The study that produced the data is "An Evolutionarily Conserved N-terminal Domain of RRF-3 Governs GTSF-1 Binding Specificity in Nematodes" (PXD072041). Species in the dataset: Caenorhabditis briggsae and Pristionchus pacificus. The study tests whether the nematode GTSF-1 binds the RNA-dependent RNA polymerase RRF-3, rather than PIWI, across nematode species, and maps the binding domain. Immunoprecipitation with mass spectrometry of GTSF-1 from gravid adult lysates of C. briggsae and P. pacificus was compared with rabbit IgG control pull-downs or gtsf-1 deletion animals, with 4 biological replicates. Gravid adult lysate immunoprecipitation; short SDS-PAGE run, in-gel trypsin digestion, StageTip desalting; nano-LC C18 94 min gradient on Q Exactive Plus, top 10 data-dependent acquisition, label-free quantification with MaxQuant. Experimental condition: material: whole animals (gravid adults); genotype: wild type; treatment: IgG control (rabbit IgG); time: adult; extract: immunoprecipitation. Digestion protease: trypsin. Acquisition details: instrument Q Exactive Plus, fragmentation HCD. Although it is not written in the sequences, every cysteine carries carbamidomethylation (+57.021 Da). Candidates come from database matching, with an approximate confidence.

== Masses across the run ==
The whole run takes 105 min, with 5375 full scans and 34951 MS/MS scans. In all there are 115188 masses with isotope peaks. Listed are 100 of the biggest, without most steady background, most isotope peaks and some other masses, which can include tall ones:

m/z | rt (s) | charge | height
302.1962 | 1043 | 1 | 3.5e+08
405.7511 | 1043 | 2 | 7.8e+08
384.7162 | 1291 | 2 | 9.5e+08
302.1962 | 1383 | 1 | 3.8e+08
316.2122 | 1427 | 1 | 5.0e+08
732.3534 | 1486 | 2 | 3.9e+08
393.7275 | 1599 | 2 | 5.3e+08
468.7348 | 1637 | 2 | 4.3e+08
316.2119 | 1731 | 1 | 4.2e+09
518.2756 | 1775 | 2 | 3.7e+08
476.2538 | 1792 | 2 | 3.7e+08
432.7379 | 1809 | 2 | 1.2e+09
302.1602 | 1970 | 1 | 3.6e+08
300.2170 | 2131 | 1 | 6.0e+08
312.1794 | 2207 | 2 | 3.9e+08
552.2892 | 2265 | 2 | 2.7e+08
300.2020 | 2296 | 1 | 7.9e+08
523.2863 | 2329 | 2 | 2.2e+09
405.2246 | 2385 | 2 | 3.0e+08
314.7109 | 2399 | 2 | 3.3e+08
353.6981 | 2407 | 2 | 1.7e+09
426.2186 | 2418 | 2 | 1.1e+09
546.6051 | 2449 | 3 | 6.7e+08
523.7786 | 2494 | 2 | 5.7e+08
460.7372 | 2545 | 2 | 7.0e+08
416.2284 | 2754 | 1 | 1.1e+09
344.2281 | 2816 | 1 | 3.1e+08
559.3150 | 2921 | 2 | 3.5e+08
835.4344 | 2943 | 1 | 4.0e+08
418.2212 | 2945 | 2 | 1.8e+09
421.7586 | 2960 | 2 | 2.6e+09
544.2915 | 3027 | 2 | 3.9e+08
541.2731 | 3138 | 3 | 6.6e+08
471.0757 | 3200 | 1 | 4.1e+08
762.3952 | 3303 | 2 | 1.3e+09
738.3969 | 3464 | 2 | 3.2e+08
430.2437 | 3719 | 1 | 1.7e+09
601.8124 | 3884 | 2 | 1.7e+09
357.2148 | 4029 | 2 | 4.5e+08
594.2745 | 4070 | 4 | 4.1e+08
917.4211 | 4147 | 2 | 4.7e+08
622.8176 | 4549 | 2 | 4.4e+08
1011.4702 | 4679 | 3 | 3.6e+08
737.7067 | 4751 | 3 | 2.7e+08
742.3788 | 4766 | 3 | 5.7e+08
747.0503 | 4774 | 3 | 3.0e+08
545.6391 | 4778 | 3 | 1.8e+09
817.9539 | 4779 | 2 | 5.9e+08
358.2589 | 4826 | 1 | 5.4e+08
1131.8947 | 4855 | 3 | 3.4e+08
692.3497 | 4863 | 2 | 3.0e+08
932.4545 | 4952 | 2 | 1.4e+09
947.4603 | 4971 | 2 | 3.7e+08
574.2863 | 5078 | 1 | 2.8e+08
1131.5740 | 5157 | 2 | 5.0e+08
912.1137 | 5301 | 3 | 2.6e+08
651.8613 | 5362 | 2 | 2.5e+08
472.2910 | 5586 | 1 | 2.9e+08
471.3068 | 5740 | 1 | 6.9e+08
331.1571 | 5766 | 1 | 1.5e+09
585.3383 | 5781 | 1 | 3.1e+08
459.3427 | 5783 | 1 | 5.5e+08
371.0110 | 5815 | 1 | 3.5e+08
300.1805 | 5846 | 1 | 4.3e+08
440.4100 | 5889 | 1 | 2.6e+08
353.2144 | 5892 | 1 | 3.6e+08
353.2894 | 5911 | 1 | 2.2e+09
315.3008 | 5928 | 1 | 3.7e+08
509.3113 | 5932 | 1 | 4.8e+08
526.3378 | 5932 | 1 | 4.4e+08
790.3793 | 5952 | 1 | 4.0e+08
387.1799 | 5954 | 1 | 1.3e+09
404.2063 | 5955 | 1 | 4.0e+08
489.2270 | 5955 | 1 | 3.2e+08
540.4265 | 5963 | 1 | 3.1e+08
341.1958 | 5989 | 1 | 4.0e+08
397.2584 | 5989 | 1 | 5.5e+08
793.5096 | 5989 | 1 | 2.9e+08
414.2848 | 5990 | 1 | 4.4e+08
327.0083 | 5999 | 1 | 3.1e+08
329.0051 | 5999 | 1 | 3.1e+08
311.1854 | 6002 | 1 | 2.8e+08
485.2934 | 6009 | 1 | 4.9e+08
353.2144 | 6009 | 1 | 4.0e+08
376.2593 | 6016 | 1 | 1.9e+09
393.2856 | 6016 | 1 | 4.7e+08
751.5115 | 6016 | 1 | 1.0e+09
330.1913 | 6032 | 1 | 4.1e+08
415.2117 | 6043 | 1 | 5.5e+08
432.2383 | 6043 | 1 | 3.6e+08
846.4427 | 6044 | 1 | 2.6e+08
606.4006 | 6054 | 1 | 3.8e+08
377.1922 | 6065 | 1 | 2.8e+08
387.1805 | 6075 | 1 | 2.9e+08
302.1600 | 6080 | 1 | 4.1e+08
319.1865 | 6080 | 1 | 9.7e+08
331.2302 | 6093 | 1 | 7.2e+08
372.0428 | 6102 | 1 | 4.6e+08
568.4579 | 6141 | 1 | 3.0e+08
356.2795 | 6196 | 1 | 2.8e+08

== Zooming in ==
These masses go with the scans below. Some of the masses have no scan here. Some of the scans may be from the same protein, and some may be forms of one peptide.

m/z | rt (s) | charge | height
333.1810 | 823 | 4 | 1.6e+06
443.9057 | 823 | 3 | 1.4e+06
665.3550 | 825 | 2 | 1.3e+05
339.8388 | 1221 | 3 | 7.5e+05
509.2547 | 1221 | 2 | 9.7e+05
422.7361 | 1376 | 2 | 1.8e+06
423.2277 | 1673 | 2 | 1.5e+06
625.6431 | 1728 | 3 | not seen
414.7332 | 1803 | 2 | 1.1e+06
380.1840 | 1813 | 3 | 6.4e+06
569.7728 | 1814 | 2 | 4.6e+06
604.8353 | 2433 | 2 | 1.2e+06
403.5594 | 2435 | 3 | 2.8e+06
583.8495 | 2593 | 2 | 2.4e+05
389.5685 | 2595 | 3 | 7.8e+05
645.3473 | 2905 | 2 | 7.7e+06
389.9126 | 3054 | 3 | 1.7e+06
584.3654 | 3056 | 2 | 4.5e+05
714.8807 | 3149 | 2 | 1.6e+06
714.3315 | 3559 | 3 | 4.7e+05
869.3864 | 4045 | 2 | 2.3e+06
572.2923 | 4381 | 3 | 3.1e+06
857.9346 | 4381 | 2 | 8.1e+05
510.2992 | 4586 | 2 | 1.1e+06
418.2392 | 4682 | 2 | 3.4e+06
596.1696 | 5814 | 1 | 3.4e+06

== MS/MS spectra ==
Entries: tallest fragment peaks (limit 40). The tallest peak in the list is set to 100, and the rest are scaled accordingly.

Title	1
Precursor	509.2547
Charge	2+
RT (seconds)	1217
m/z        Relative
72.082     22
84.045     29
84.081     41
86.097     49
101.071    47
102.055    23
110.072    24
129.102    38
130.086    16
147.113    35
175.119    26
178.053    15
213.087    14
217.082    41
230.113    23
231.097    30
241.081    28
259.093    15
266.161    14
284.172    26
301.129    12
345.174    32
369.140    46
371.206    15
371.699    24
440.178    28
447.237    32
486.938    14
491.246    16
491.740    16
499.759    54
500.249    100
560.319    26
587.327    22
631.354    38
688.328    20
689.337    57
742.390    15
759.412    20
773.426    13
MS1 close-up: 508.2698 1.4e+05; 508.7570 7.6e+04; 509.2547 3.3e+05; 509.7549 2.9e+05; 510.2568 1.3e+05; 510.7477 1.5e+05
Marked peaks: y1 = 147.113; y2 = 284.172; y3 = 447.237; y4 = 560.319; y5 = 631.354; y6 = 759.412; b2 = 259.093; y1-H2O = 129.102; y1-NH3 = 130.086; y2-H2O = 266.161; y6-NH3 = 742.390; y6-NH3²⁺ = 371.699; b2-H2O = 241.081; b3-H2O = 369.140; b4-H2O = 440.178; a1 = 102.055; a2 = 231.097; p-H2O²⁺ = 500.249; internal YH = 301.129; Imm-E-H2O = 84.045; Imm-K-NH3 = 84.081; Imm-L/I = 86.097; Imm-Q = 101.071; Imm-H = 110.072
Suggested sequence: EEQALYHK - secure

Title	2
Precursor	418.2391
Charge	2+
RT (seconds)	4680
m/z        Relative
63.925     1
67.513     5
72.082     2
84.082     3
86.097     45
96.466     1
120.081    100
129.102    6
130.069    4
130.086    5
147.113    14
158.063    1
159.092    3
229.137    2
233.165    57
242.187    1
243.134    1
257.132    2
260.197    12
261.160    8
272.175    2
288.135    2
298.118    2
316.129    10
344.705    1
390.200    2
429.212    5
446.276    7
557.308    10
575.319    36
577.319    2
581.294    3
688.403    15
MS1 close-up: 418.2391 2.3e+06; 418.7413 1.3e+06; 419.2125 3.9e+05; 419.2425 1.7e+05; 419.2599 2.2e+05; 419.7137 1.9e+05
Marked peaks: y1 = 147.113; y3 = 390.200; b2 = 242.187; b4 = 446.276; b5 = 575.319; y1-H2O = 129.102; y1-NH3 = 130.086; y4-H2O = 429.212; b5-H2O = 557.308; internal LF-CO = 233.165; internal LF = 261.160; Imm-K-NH3 = 84.082; Imm-L/I = 86.097; Imm-F = 120.081
Suggested sequence: KLFGENK - uncertain

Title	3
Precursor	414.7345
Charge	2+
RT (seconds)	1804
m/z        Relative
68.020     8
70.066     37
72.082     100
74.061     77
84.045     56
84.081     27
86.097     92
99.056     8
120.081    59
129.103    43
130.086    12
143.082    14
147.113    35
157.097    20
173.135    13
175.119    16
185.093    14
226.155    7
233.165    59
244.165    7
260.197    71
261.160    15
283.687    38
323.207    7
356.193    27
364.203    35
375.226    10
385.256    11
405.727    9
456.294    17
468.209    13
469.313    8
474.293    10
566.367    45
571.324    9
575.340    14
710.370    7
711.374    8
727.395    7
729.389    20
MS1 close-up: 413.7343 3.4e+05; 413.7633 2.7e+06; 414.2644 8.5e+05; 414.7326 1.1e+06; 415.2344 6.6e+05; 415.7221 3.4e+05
Marked peaks: y1 = 175.119; y3 = 385.256; y4 = 456.294; y5 = 571.324; y7 = 729.389; b2 = 157.097; y7-H2O = 711.374; y7-H2O²⁺ = 356.193; a2 = 129.103; p-H2O²⁺ = 405.727; Imm-P = 70.066; Imm-V = 72.082; Imm-T = 74.061; Imm-L/I = 86.097
Suggested sequence: VGTDAPIR - probable

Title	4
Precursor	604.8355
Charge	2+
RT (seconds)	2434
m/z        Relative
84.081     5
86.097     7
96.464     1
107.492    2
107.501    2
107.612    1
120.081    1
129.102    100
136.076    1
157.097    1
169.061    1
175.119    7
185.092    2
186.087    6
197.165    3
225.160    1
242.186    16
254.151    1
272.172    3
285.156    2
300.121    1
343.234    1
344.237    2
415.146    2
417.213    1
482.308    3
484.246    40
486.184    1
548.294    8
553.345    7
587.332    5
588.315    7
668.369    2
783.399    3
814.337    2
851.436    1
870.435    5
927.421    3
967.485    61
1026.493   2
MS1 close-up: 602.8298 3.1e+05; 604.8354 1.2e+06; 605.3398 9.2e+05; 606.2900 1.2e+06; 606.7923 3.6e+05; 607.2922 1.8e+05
Marked peaks: y1 = 175.119; y2 = 272.172; y4 = 482.308; y5 = 553.345; y6 = 668.369; y7 = 783.399; y8 = 870.435; y9 = 967.485; y9²⁺ = 484.246; y10²⁺ = 548.294; b2 = 242.186; b2-NH3 = 225.160; internal PS-CO = 157.097; internal PS = 185.092; internal PSD = 300.121; internal PSDD = 415.146; internal PSDDA = 486.184; Imm-K-NH3 = 84.081; Imm-L/I = 86.097
Suggested sequence: IKPSDDAPIPR - secure

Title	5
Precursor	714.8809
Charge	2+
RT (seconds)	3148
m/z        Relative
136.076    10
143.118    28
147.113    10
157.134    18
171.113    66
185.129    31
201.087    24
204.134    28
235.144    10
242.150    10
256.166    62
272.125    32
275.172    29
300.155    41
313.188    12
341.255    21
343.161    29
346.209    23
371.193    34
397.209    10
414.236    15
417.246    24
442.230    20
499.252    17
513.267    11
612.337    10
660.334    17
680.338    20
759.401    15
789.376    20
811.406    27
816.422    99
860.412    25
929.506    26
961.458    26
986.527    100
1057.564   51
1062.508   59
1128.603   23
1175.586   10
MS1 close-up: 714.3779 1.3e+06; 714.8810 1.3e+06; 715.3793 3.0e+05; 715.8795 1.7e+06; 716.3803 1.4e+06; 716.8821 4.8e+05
Marked peaks: y1 = 147.113; y2 = 204.134; y3 = 275.172; y4 = 346.209; y5 = 417.246; y8 = 759.401; y9 = 816.422; y10 = 929.506; y11 = 986.527; y12 = 1057.564; y13 = 1128.603; b2 = 171.113; b3 = 300.155; b4 = 371.193; b5 = 442.230; b6 = 499.252; b7 = 612.337; a2 = 143.118; a5 = 414.236; internal AE = 201.087; internal AGL = 242.150; internal AEA = 272.125; internal AAGL = 313.188; internal DQV = 343.161
Suggested sequence: VAEAAGLGDQVAAAGK picked at isotope +1 - secure

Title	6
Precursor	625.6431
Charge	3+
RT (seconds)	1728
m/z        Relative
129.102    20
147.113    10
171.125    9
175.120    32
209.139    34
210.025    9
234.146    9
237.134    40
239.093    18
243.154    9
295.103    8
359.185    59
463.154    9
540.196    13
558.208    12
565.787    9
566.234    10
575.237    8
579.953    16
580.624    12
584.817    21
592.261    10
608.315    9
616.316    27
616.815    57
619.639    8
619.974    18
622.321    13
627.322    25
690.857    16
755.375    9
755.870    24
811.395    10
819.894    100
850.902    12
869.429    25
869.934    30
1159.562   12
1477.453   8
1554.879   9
Marked peaks: y1 = 175.120; y6²⁺ = 359.185; y10²⁺ = 565.787; y11²⁺ = 622.321; y12²⁺ = 690.857; y13²⁺ = 755.375; y14²⁺ = 819.894; y15²⁺ = 869.429; y15³⁺ = 579.953; b2 = 237.134; b15²⁺ = 850.902; a2 = 209.139; p-H2O³⁺ = 619.639; y15²⁺ iso1 = 869.934
Suggested sequence: HVEEHLIQGDSRPSDR - secure

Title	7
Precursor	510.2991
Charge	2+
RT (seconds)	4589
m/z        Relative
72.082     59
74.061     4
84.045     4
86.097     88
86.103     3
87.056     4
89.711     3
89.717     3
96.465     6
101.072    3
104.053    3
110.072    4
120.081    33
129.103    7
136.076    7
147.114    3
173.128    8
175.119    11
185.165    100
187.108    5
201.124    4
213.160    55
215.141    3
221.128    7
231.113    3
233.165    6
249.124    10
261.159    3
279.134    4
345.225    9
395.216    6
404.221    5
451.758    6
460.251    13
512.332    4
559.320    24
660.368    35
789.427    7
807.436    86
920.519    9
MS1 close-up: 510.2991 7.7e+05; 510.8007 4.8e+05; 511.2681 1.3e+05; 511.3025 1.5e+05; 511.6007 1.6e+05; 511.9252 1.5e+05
Marked peaks: y1 = 175.119; y3 = 345.225; y4 = 460.251; y5 = 559.320; y6 = 660.368; y7 = 807.436; y7²⁺ = 404.221; y8 = 920.519; b2 = 213.160; y7-H2O = 789.427; y7-H2O²⁺ = 395.216; y8-H2O²⁺ = 451.758; a2 = 185.165; internal TV-CO = 173.128; internal TV = 201.124; internal FT-CO = 221.128; internal FT-H2O = 231.113; internal LF-CO = 233.165; internal FT = 249.124; internal LF = 261.159; Imm-V = 72.082; Imm-T = 74.061; Imm-L/I = 86.097; Imm-F = 120.081
Suggested sequence: VLFTVDAVR - secure

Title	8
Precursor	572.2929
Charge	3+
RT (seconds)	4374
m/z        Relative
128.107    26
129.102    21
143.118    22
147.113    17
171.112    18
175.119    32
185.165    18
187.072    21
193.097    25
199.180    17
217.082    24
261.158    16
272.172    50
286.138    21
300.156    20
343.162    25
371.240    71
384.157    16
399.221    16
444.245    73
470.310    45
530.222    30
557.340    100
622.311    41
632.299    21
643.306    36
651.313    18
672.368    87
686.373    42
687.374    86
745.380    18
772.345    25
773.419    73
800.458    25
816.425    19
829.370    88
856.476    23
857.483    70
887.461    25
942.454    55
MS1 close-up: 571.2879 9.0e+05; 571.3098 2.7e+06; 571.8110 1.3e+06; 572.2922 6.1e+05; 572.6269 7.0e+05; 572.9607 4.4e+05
Marked peaks: y1 = 175.119; y2 = 272.172; y3 = 371.240; y4 = 470.310; y5 = 557.340; y6 = 672.368; y7 = 773.419; b5 = 530.222; b6 = 643.306; b7 = 772.345; b8 = 829.370; b9 = 942.454; internal GL-CO = 143.118; internal GL = 171.112; internal EG = 187.072; internal TD = 217.082; internal IEG = 300.156; internal NDI = 343.162
Suggested sequence: KGDNDIEGLTDSVVPR - secure

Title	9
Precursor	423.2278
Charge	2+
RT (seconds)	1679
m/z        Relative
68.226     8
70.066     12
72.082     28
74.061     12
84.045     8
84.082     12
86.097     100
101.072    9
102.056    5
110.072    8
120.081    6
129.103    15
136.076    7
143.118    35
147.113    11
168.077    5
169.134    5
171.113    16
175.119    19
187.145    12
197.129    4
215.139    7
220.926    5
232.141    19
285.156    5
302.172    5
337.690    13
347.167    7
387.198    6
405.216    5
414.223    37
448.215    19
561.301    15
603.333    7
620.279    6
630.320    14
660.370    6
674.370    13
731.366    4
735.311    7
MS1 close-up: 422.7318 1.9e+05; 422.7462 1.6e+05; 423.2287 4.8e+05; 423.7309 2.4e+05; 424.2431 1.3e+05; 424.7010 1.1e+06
Marked peaks: y1 = 175.119; y2 = 232.141; y3 = 347.167; y4 = 448.215; y5 = 561.301; y6 = 660.370; b3 = 285.156; b2-H2O = 168.077; a1 = 101.072; p-H2O²⁺ = 414.223; internal LT-CO = 187.145; internal LT-H2O = 197.129; internal LT = 215.139; Imm-V = 72.082; Imm-T = 74.061; Imm-Q-NH3 = 84.045; Imm-L/I = 86.097
Suggested sequence: QGVLTN[Deamidated]GR - secure

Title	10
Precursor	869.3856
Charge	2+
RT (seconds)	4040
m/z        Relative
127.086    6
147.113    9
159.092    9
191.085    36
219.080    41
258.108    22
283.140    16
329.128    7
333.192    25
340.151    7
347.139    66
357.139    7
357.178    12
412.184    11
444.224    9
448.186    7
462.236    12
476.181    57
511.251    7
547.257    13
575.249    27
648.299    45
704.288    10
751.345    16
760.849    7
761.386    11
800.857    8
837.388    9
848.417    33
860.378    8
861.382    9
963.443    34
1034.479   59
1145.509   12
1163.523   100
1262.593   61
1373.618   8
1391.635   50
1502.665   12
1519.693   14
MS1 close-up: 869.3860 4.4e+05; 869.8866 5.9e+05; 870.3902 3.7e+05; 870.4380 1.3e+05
Marked peaks: y1 = 147.113; y2 = 333.192; y3 = 462.236; y5 = 648.299; y6 = 761.386; y7 = 848.417; y8 = 963.443; y9 = 1034.479; y10 = 1163.523; y11 = 1262.593; y12 = 1391.635; y13 = 1519.693; b2 = 219.080; b3 = 347.139; b4 = 476.181; b5 = 575.249; b6 = 704.288; y3-H2O = 444.224; y10-H2O = 1145.509; y12-H2O = 1373.618; y13-NH3 = 1502.665; y13-H2O²⁺ = 751.345; b3-CH4SO = 283.140; b3-H2O = 329.128; b4-CH4SO = 412.184; b5-CH4SO = 511.251; a2 = 191.085; a4 = 448.186; a5 = 547.257; p-CH4SO²⁺ = 837.388; p-H2O²⁺ = 860.378; internal QE = 258.108; internal QEV = 357.178; Imm-W = 159.092
Suggested sequence: M[Oxidation]AQEVEADSIGEEWK - secure

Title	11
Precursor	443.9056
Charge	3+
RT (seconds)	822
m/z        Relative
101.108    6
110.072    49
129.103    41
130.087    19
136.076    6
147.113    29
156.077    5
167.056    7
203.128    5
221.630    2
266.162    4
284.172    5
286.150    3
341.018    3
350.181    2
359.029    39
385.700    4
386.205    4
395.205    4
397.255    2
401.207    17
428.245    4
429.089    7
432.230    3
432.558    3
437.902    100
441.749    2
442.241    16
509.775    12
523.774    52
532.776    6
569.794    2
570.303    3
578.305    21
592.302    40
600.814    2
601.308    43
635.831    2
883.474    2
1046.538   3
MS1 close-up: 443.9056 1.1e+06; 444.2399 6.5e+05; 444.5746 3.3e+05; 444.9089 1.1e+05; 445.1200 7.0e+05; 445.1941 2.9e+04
Marked peaks: y1 = 147.113; y2 = 284.172; b3²⁺ = 221.630; b4²⁺ = 286.150; b5²⁺ = 350.181; b6²⁺ = 385.700; b7 = 883.474; b7²⁺ = 442.241; b8 = 1046.538; b8²⁺ = 523.774; b9²⁺ = 592.302; y1-H2O = 129.103; y1-NH3 = 130.087; y2-H2O = 266.162; y9-H2O²⁺ = 578.305; p-H2O³⁺ = 437.902; Imm-K = 101.108; Imm-H = 110.072; Imm-Y = 136.076
Suggested sequence: RREEQALYHK - secure

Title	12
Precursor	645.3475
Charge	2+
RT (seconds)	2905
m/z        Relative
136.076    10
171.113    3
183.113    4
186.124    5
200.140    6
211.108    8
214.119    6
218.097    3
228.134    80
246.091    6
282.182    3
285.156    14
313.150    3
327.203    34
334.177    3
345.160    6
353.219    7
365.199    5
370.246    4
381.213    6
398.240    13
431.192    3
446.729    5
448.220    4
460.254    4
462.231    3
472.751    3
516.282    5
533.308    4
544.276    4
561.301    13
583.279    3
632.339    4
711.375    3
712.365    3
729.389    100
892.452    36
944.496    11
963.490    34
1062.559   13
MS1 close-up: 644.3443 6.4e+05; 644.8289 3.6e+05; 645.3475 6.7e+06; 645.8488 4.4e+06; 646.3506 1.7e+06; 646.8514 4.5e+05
Marked peaks: y4 = 460.254; y6 = 632.339; y7²⁺ = 365.199; y8 = 892.452; y8²⁺ = 446.729; y9 = 963.490; y10 = 1062.559; b2 = 228.134; b3 = 327.203; b4 = 398.240; b5 = 561.301; b7 = 729.389; b2-NH3 = 211.108; b4-NH3 = 381.213; b5-NH3 = 544.276; b7-H2O = 711.375; b7-NH3 = 712.365; a2 = 200.140; a4 = 370.246; a5 = 533.308; internal VA = 171.113; internal NV-CO = 186.124; internal NV = 214.119; internal NVA = 285.156; internal VAY = 334.177; internal NVAY = 448.220; Imm-Y = 136.076
Suggested sequence: LNVAYPATGQQK - secure

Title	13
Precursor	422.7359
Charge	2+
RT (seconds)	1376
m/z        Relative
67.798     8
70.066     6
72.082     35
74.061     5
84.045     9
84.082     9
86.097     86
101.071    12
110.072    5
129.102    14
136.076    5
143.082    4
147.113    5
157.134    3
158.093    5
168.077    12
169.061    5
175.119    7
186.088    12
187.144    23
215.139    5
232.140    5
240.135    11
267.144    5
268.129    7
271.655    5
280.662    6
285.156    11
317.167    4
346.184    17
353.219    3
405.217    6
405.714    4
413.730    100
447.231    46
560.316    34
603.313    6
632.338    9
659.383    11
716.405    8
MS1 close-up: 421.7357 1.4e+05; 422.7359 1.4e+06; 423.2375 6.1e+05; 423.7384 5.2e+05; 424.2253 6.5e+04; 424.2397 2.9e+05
Relative to scan 9, the neutral mass is about 0.98 Da lighter. The peaks in common include that scan's b3, y1 and y2. Moved by the same mass: scan 9's y3 to 346.184, y4 to 447.231, y5 to 560.316, y6 to 659.383.
Marked peaks: y1 = 175.119; y2 = 232.140; y3 = 346.184; y4 = 447.231; y5 = 560.316; y5²⁺ = 280.662; y6 = 659.383; y7 = 716.405; b2 = 186.088; b3 = 285.156; y5-H2O²⁺ = 271.655; b2-H2O = 168.077; b2-NH3 = 169.061; b3-H2O = 267.144; b3-NH3 = 268.129; a1 = 101.071; a2 = 158.093; p-H2O²⁺ = 413.730; internal LT-CO = 187.144; internal LT = 215.139; Imm-V = 72.082; Imm-T = 74.061; Imm-Q-NH3 = 84.045; Imm-L/I = 86.097
Suggested sequence: QGVLTNGR - secure

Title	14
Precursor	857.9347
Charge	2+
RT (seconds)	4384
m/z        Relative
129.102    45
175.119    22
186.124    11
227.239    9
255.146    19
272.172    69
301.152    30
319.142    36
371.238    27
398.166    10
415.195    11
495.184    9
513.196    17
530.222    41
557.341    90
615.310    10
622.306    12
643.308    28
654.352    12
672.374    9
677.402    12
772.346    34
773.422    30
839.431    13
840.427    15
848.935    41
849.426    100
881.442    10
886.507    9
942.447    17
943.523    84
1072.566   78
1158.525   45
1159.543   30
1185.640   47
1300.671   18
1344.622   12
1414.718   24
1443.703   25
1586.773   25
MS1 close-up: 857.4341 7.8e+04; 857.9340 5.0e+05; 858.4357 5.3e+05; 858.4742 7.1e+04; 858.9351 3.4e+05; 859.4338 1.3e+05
The same neutral mass as scan 8, in a different charge state and at about the same time. Recurring here: that scan's b7, b9, y1, y2, y3, y5, y6 and y7.
Marked peaks: y1 = 175.119; y2 = 272.172; y3 = 371.238; y5 = 557.341; y6 = 672.374; y7 = 773.422; y8 = 886.507; y9 = 943.523; y10 = 1072.566; y11 = 1185.640; y12 = 1300.671; y13 = 1414.718; y15 = 1586.773; b2 = 186.124; b3 = 301.152; b4 = 415.195; b5 = 530.222; b6 = 643.308; b7 = 772.346; b9 = 942.447; b11 = 1158.525; b13 = 1344.622; b14 = 1443.703; y2-NH3 = 255.146; y6-H2O = 654.352; b4-NH3 = 398.166; b5-NH3 = 513.196; a6 = 615.310; p-H2O²⁺ = 848.935; p-NH3²⁺ = 849.426
Suggested sequence: KGDNDIEGLTDSVVPR - secure

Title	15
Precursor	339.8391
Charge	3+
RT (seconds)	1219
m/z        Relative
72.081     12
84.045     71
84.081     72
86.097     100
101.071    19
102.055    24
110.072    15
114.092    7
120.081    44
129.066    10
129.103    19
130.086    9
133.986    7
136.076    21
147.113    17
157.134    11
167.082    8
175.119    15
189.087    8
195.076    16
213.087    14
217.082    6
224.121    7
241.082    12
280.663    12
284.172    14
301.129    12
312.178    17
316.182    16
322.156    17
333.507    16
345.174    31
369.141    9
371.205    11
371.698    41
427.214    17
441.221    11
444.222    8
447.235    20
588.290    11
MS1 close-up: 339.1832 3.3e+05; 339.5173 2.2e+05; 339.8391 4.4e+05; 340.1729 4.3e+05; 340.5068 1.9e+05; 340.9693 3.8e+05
The same neutral mass as scan 1, in a different charge state and at about the same time. Recurring here: that scan's y1, y2 and y3.
Marked peaks: y1 = 147.113; y2 = 284.172; y3 = 447.235; y3²⁺ = 224.121; y4²⁺ = 280.663; y5²⁺ = 316.182; y1-H2O = 129.103; y1-NH3 = 130.086; y6-NH3²⁺ = 371.698; b2-H2O = 241.082; b3-H2O = 369.141; a1 = 102.055; Imm-E-H2O = 84.045; Imm-K-NH3 = 84.081; Imm-L/I = 86.097; Imm-Q = 101.071; Imm-H = 110.072; Imm-Y = 136.076
Suggested sequence: EEQALYHK - secure

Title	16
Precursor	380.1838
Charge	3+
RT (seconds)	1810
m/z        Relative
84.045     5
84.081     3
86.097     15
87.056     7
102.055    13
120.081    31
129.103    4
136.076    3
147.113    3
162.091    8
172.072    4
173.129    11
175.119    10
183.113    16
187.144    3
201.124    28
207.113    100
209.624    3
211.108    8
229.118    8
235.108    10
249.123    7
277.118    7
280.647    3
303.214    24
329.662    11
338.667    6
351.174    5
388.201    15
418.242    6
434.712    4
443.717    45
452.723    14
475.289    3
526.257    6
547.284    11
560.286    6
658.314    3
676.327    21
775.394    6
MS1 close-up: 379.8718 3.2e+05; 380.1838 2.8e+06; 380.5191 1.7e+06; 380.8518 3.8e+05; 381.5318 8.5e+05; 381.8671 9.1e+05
Marked peaks: y1 = 175.119; y2 = 303.214; y3 = 418.242; y3²⁺ = 209.624; y4 = 547.284; y5 = 676.327; y5²⁺ = 338.667; y6 = 775.394; y6²⁺ = 388.201; y7²⁺ = 452.723; y8²⁺ = 526.257; y8³⁺ = 351.174; b2 = 235.108; y5-H2O = 658.314; y5-H2O²⁺ = 329.662; y7-H2O²⁺ = 443.717; a2 = 207.113; internal EV-CO = 201.124; internal EV-H2O = 211.108; internal EV = 229.118; internal FE-CO = 249.123; internal FE = 277.118; Imm-E-H2O = 84.045; Imm-K-NH3 = 84.081; Imm-E = 102.055; Imm-F = 120.081
Suggested sequence: SFEVEEDKR - secure

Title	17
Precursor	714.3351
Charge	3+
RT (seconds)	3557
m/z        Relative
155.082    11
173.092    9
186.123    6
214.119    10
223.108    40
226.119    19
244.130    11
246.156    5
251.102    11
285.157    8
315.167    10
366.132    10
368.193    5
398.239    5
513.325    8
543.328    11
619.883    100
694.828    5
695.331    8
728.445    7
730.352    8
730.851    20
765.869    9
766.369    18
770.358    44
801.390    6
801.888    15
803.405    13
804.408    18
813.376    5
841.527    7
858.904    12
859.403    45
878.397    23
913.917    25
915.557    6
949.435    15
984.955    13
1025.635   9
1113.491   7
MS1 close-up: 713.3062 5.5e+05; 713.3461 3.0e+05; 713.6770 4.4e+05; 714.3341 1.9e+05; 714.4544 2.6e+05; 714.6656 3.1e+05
Marked peaks: y7 = 813.376; y9 = 1113.491; y13²⁺ = 770.358; y15²⁺ = 878.397; y16²⁺ = 913.917; y17²⁺ = 949.435; y18²⁺ = 984.955; b2 = 173.092; b3 = 244.130; b4 = 315.167; b2-H2O = 155.082; b3-H2O = 226.119; b5-H2O = 368.193; internal AAA = 214.119
Suggested sequence: ATAAASEPSELYHDSSVYSR - probable

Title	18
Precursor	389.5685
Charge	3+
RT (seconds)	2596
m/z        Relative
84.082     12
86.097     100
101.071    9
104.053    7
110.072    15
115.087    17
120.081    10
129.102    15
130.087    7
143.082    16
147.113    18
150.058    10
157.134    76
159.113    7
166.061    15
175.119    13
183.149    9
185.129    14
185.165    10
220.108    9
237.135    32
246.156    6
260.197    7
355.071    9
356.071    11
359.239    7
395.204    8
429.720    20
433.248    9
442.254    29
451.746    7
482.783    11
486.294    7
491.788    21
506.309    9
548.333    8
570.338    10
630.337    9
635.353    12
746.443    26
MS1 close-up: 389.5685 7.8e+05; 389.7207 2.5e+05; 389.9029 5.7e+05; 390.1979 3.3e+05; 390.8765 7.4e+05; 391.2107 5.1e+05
Marked peaks: y1 = 147.113; y2 = 260.197; y8 = 746.443; y9²⁺ = 442.254; y10²⁺ = 491.788; y11²⁺ = 548.333; b2 = 185.129; y1-H2O = 129.102; y1-NH3 = 130.087; y9-H2O²⁺ = 433.248; y10-H2O²⁺ = 482.783; a2 = 157.134; internal VH = 237.135; internal VHSA = 395.204; Imm-K-NH3 = 84.082; Imm-L/I = 86.097; Imm-H = 110.072
Suggested sequence: AIVHSAGGTLLK - secure

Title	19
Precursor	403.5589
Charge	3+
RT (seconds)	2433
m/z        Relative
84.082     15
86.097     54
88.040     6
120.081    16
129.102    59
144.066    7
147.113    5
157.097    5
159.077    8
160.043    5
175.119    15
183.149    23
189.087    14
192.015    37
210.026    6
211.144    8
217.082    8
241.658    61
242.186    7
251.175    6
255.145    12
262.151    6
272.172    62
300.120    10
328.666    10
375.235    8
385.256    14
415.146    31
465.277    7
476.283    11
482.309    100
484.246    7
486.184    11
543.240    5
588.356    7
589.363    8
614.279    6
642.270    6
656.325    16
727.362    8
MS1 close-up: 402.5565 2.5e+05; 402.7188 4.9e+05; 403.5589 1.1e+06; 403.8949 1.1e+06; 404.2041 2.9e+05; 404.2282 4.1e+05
The same neutral mass as scan 4, in a different charge state and at about the same time. The peaks in common include that scan's b2, y1, y2, y4 and y9²⁺.
Marked peaks: y1 = 175.119; y2 = 272.172; y3 = 385.256; y4 = 482.309; y4²⁺ = 241.658; y9²⁺ = 484.246; b2 = 242.186; b6 = 656.325; b6²⁺ = 328.666; b7 = 727.362; y2-NH3 = 255.145; internal PI-CO = 183.149; internal PI = 211.144; internal PSD = 300.120; internal PSDD = 415.146; internal PSDDA = 486.184; Imm-K-NH3 = 84.082; Imm-L/I = 86.097; Imm-D = 88.040
Suggested sequence: IKPSDDAPIPR - secure

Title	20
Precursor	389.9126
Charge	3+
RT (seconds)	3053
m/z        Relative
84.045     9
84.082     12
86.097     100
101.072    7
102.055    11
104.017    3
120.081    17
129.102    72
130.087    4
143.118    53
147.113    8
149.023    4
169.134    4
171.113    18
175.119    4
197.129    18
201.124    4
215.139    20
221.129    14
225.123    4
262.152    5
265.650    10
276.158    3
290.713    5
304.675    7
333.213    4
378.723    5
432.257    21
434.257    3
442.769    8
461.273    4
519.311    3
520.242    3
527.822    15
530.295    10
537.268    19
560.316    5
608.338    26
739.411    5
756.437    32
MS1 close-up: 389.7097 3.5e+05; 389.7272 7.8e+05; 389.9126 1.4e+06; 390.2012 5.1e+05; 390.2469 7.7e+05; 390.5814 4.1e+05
Marked peaks: y1 = 175.119; y2 = 262.152; y4 = 432.257; y5 = 560.316; y7 = 756.437; y7²⁺ = 378.723; y8²⁺ = 442.769; y9³⁺ = 333.213; y10²⁺ = 527.822; b2 = 171.113; y7-NH3 = 739.411; y8-NH3²⁺ = 434.257; y10-NH3²⁺ = 519.311; a2 = 143.118; internal PV-CO = 169.134; internal PV = 197.129; internal IS = 201.124; Imm-Q-NH3 = 84.045; Imm-K-NH3 = 84.082; Imm-L/I = 86.097; Imm-Q = 101.072
Suggested sequence: LGLKPVQGISR - secure

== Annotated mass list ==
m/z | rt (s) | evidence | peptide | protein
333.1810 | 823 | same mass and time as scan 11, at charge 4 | RREEQALYHK | Small ribosomal subunit protein eS6 (A0A2A6CD43)
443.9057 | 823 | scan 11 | RREEQALYHK | Small ribosomal subunit protein eS6 (A0A2A6CD43)
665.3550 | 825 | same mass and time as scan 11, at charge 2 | RREEQALYHK | Small ribosomal subunit protein eS6 (A0A2A6CD43)
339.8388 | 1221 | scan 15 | EEQALYHK | Small ribosomal subunit protein eS6 (A0A2A6CD43)
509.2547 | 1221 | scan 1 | EEQALYHK | Small ribosomal subunit protein eS6 (A0A2A6CD43)
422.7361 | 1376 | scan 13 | QGVLTNGR | Small ribosomal subunit protein eS6 (A0A2A6CD43)
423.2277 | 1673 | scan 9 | QGVLTN[Deamidated]GR | Small ribosomal subunit protein eS6 (A0A2A6CD43)
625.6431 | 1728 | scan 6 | HVEEHLIQGDSRPSDR | Acetoacetyl-CoA synthetase (A0A2A6CU60)
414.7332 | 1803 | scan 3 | VGTDAPIR | Hsp-43 (A0A2A6CZW0)
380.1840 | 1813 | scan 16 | SFEVEEDKR | Small ribosomal subunit protein eS6 (A0A2A6CD43)
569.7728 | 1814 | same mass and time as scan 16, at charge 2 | SFEVEEDKR | Small ribosomal subunit protein eS6 (A0A2A6CD43)
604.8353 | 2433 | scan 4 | IKPSDDAPIPR | NAC-A/B domain-containing protein (A0A8R1V6T7)
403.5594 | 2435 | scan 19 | IKPSDDAPIPR | NAC-A/B domain-containing protein (A0A8R1V6T7)
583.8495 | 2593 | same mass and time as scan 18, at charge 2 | AIVHSAGGTLLK | Acetoacetyl-CoA synthetase (A0A2A6CU60)
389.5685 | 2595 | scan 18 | AIVHSAGGTLLK | Acetoacetyl-CoA synthetase (A0A2A6CU60)
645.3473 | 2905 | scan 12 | LNVAYPATGQQK | Small ribosomal subunit protein eS6 (A0A2A6CD43)
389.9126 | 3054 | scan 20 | LGLKPVQGISR | NAC-A/B domain-containing protein (A0A8R1V6T7)
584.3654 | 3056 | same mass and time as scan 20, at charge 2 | LGLKPVQGISR | NAC-A/B domain-containing protein (A0A8R1V6T7)
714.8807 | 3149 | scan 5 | VAEAAGLGDQVAAAGK picked at isotope +1 | NAC-A/B domain-containing protein (A0A8R1V6T7)
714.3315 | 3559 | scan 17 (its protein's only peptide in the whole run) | ATAAASEPSELYHDSSVYSR | DNA-directed RNA polymerases I and III subunit RPAC1 (A0A2A6C643) (rests on one peptide)
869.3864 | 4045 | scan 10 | M[Oxidation]AQEVEADSIGEEWK | Small ribosomal subunit protein eS6 (A0A2A6CD43)
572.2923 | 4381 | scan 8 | KGDNDIEGLTDSVVPR | Small ribosomal subunit protein eS6 (A0A2A6CD43)
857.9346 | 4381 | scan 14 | KGDNDIEGLTDSVVPR | Small ribosomal subunit protein eS6 (A0A2A6CD43)
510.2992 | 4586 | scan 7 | VLFTVDAVR | Acetoacetyl-CoA synthetase (A0A2A6CU60)
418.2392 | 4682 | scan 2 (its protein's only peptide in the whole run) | KLFGENK (only a guess) | P-type Ca(2+) transporter (A0A2A6BV86), if the peptide is right (rests on one peptide)
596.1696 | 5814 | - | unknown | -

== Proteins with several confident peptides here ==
- Scans 1, 8, 9, 10, 11, 12, 13, 14, 15 and 16: 7 peptides of Small ribosomal subunit protein eS6 (WBGene00278351, A0A2A6CD43, Pristionchus pacificus). These scans cover residues 3-23, 32-46, 65-72, 116-131 and 204-213 of its 892 residues.
- Scans 4, 5, 19 and 20: 3 peptides of NAC-A/B domain-containing protein (WBGene00306024, A0A8R1V6T7, Pristionchus pacificus). These scans cover residues 53-68, 83-93 and 143-153 of its 210 residues.
- Scans 6, 7 and 18: 3 peptides of Acetoacetyl-CoA synthetase (WBGene00095187, A0A2A6CU60, Pristionchus pacificus). These scans cover residues 834-842 and 934-961 of its 1297 residues.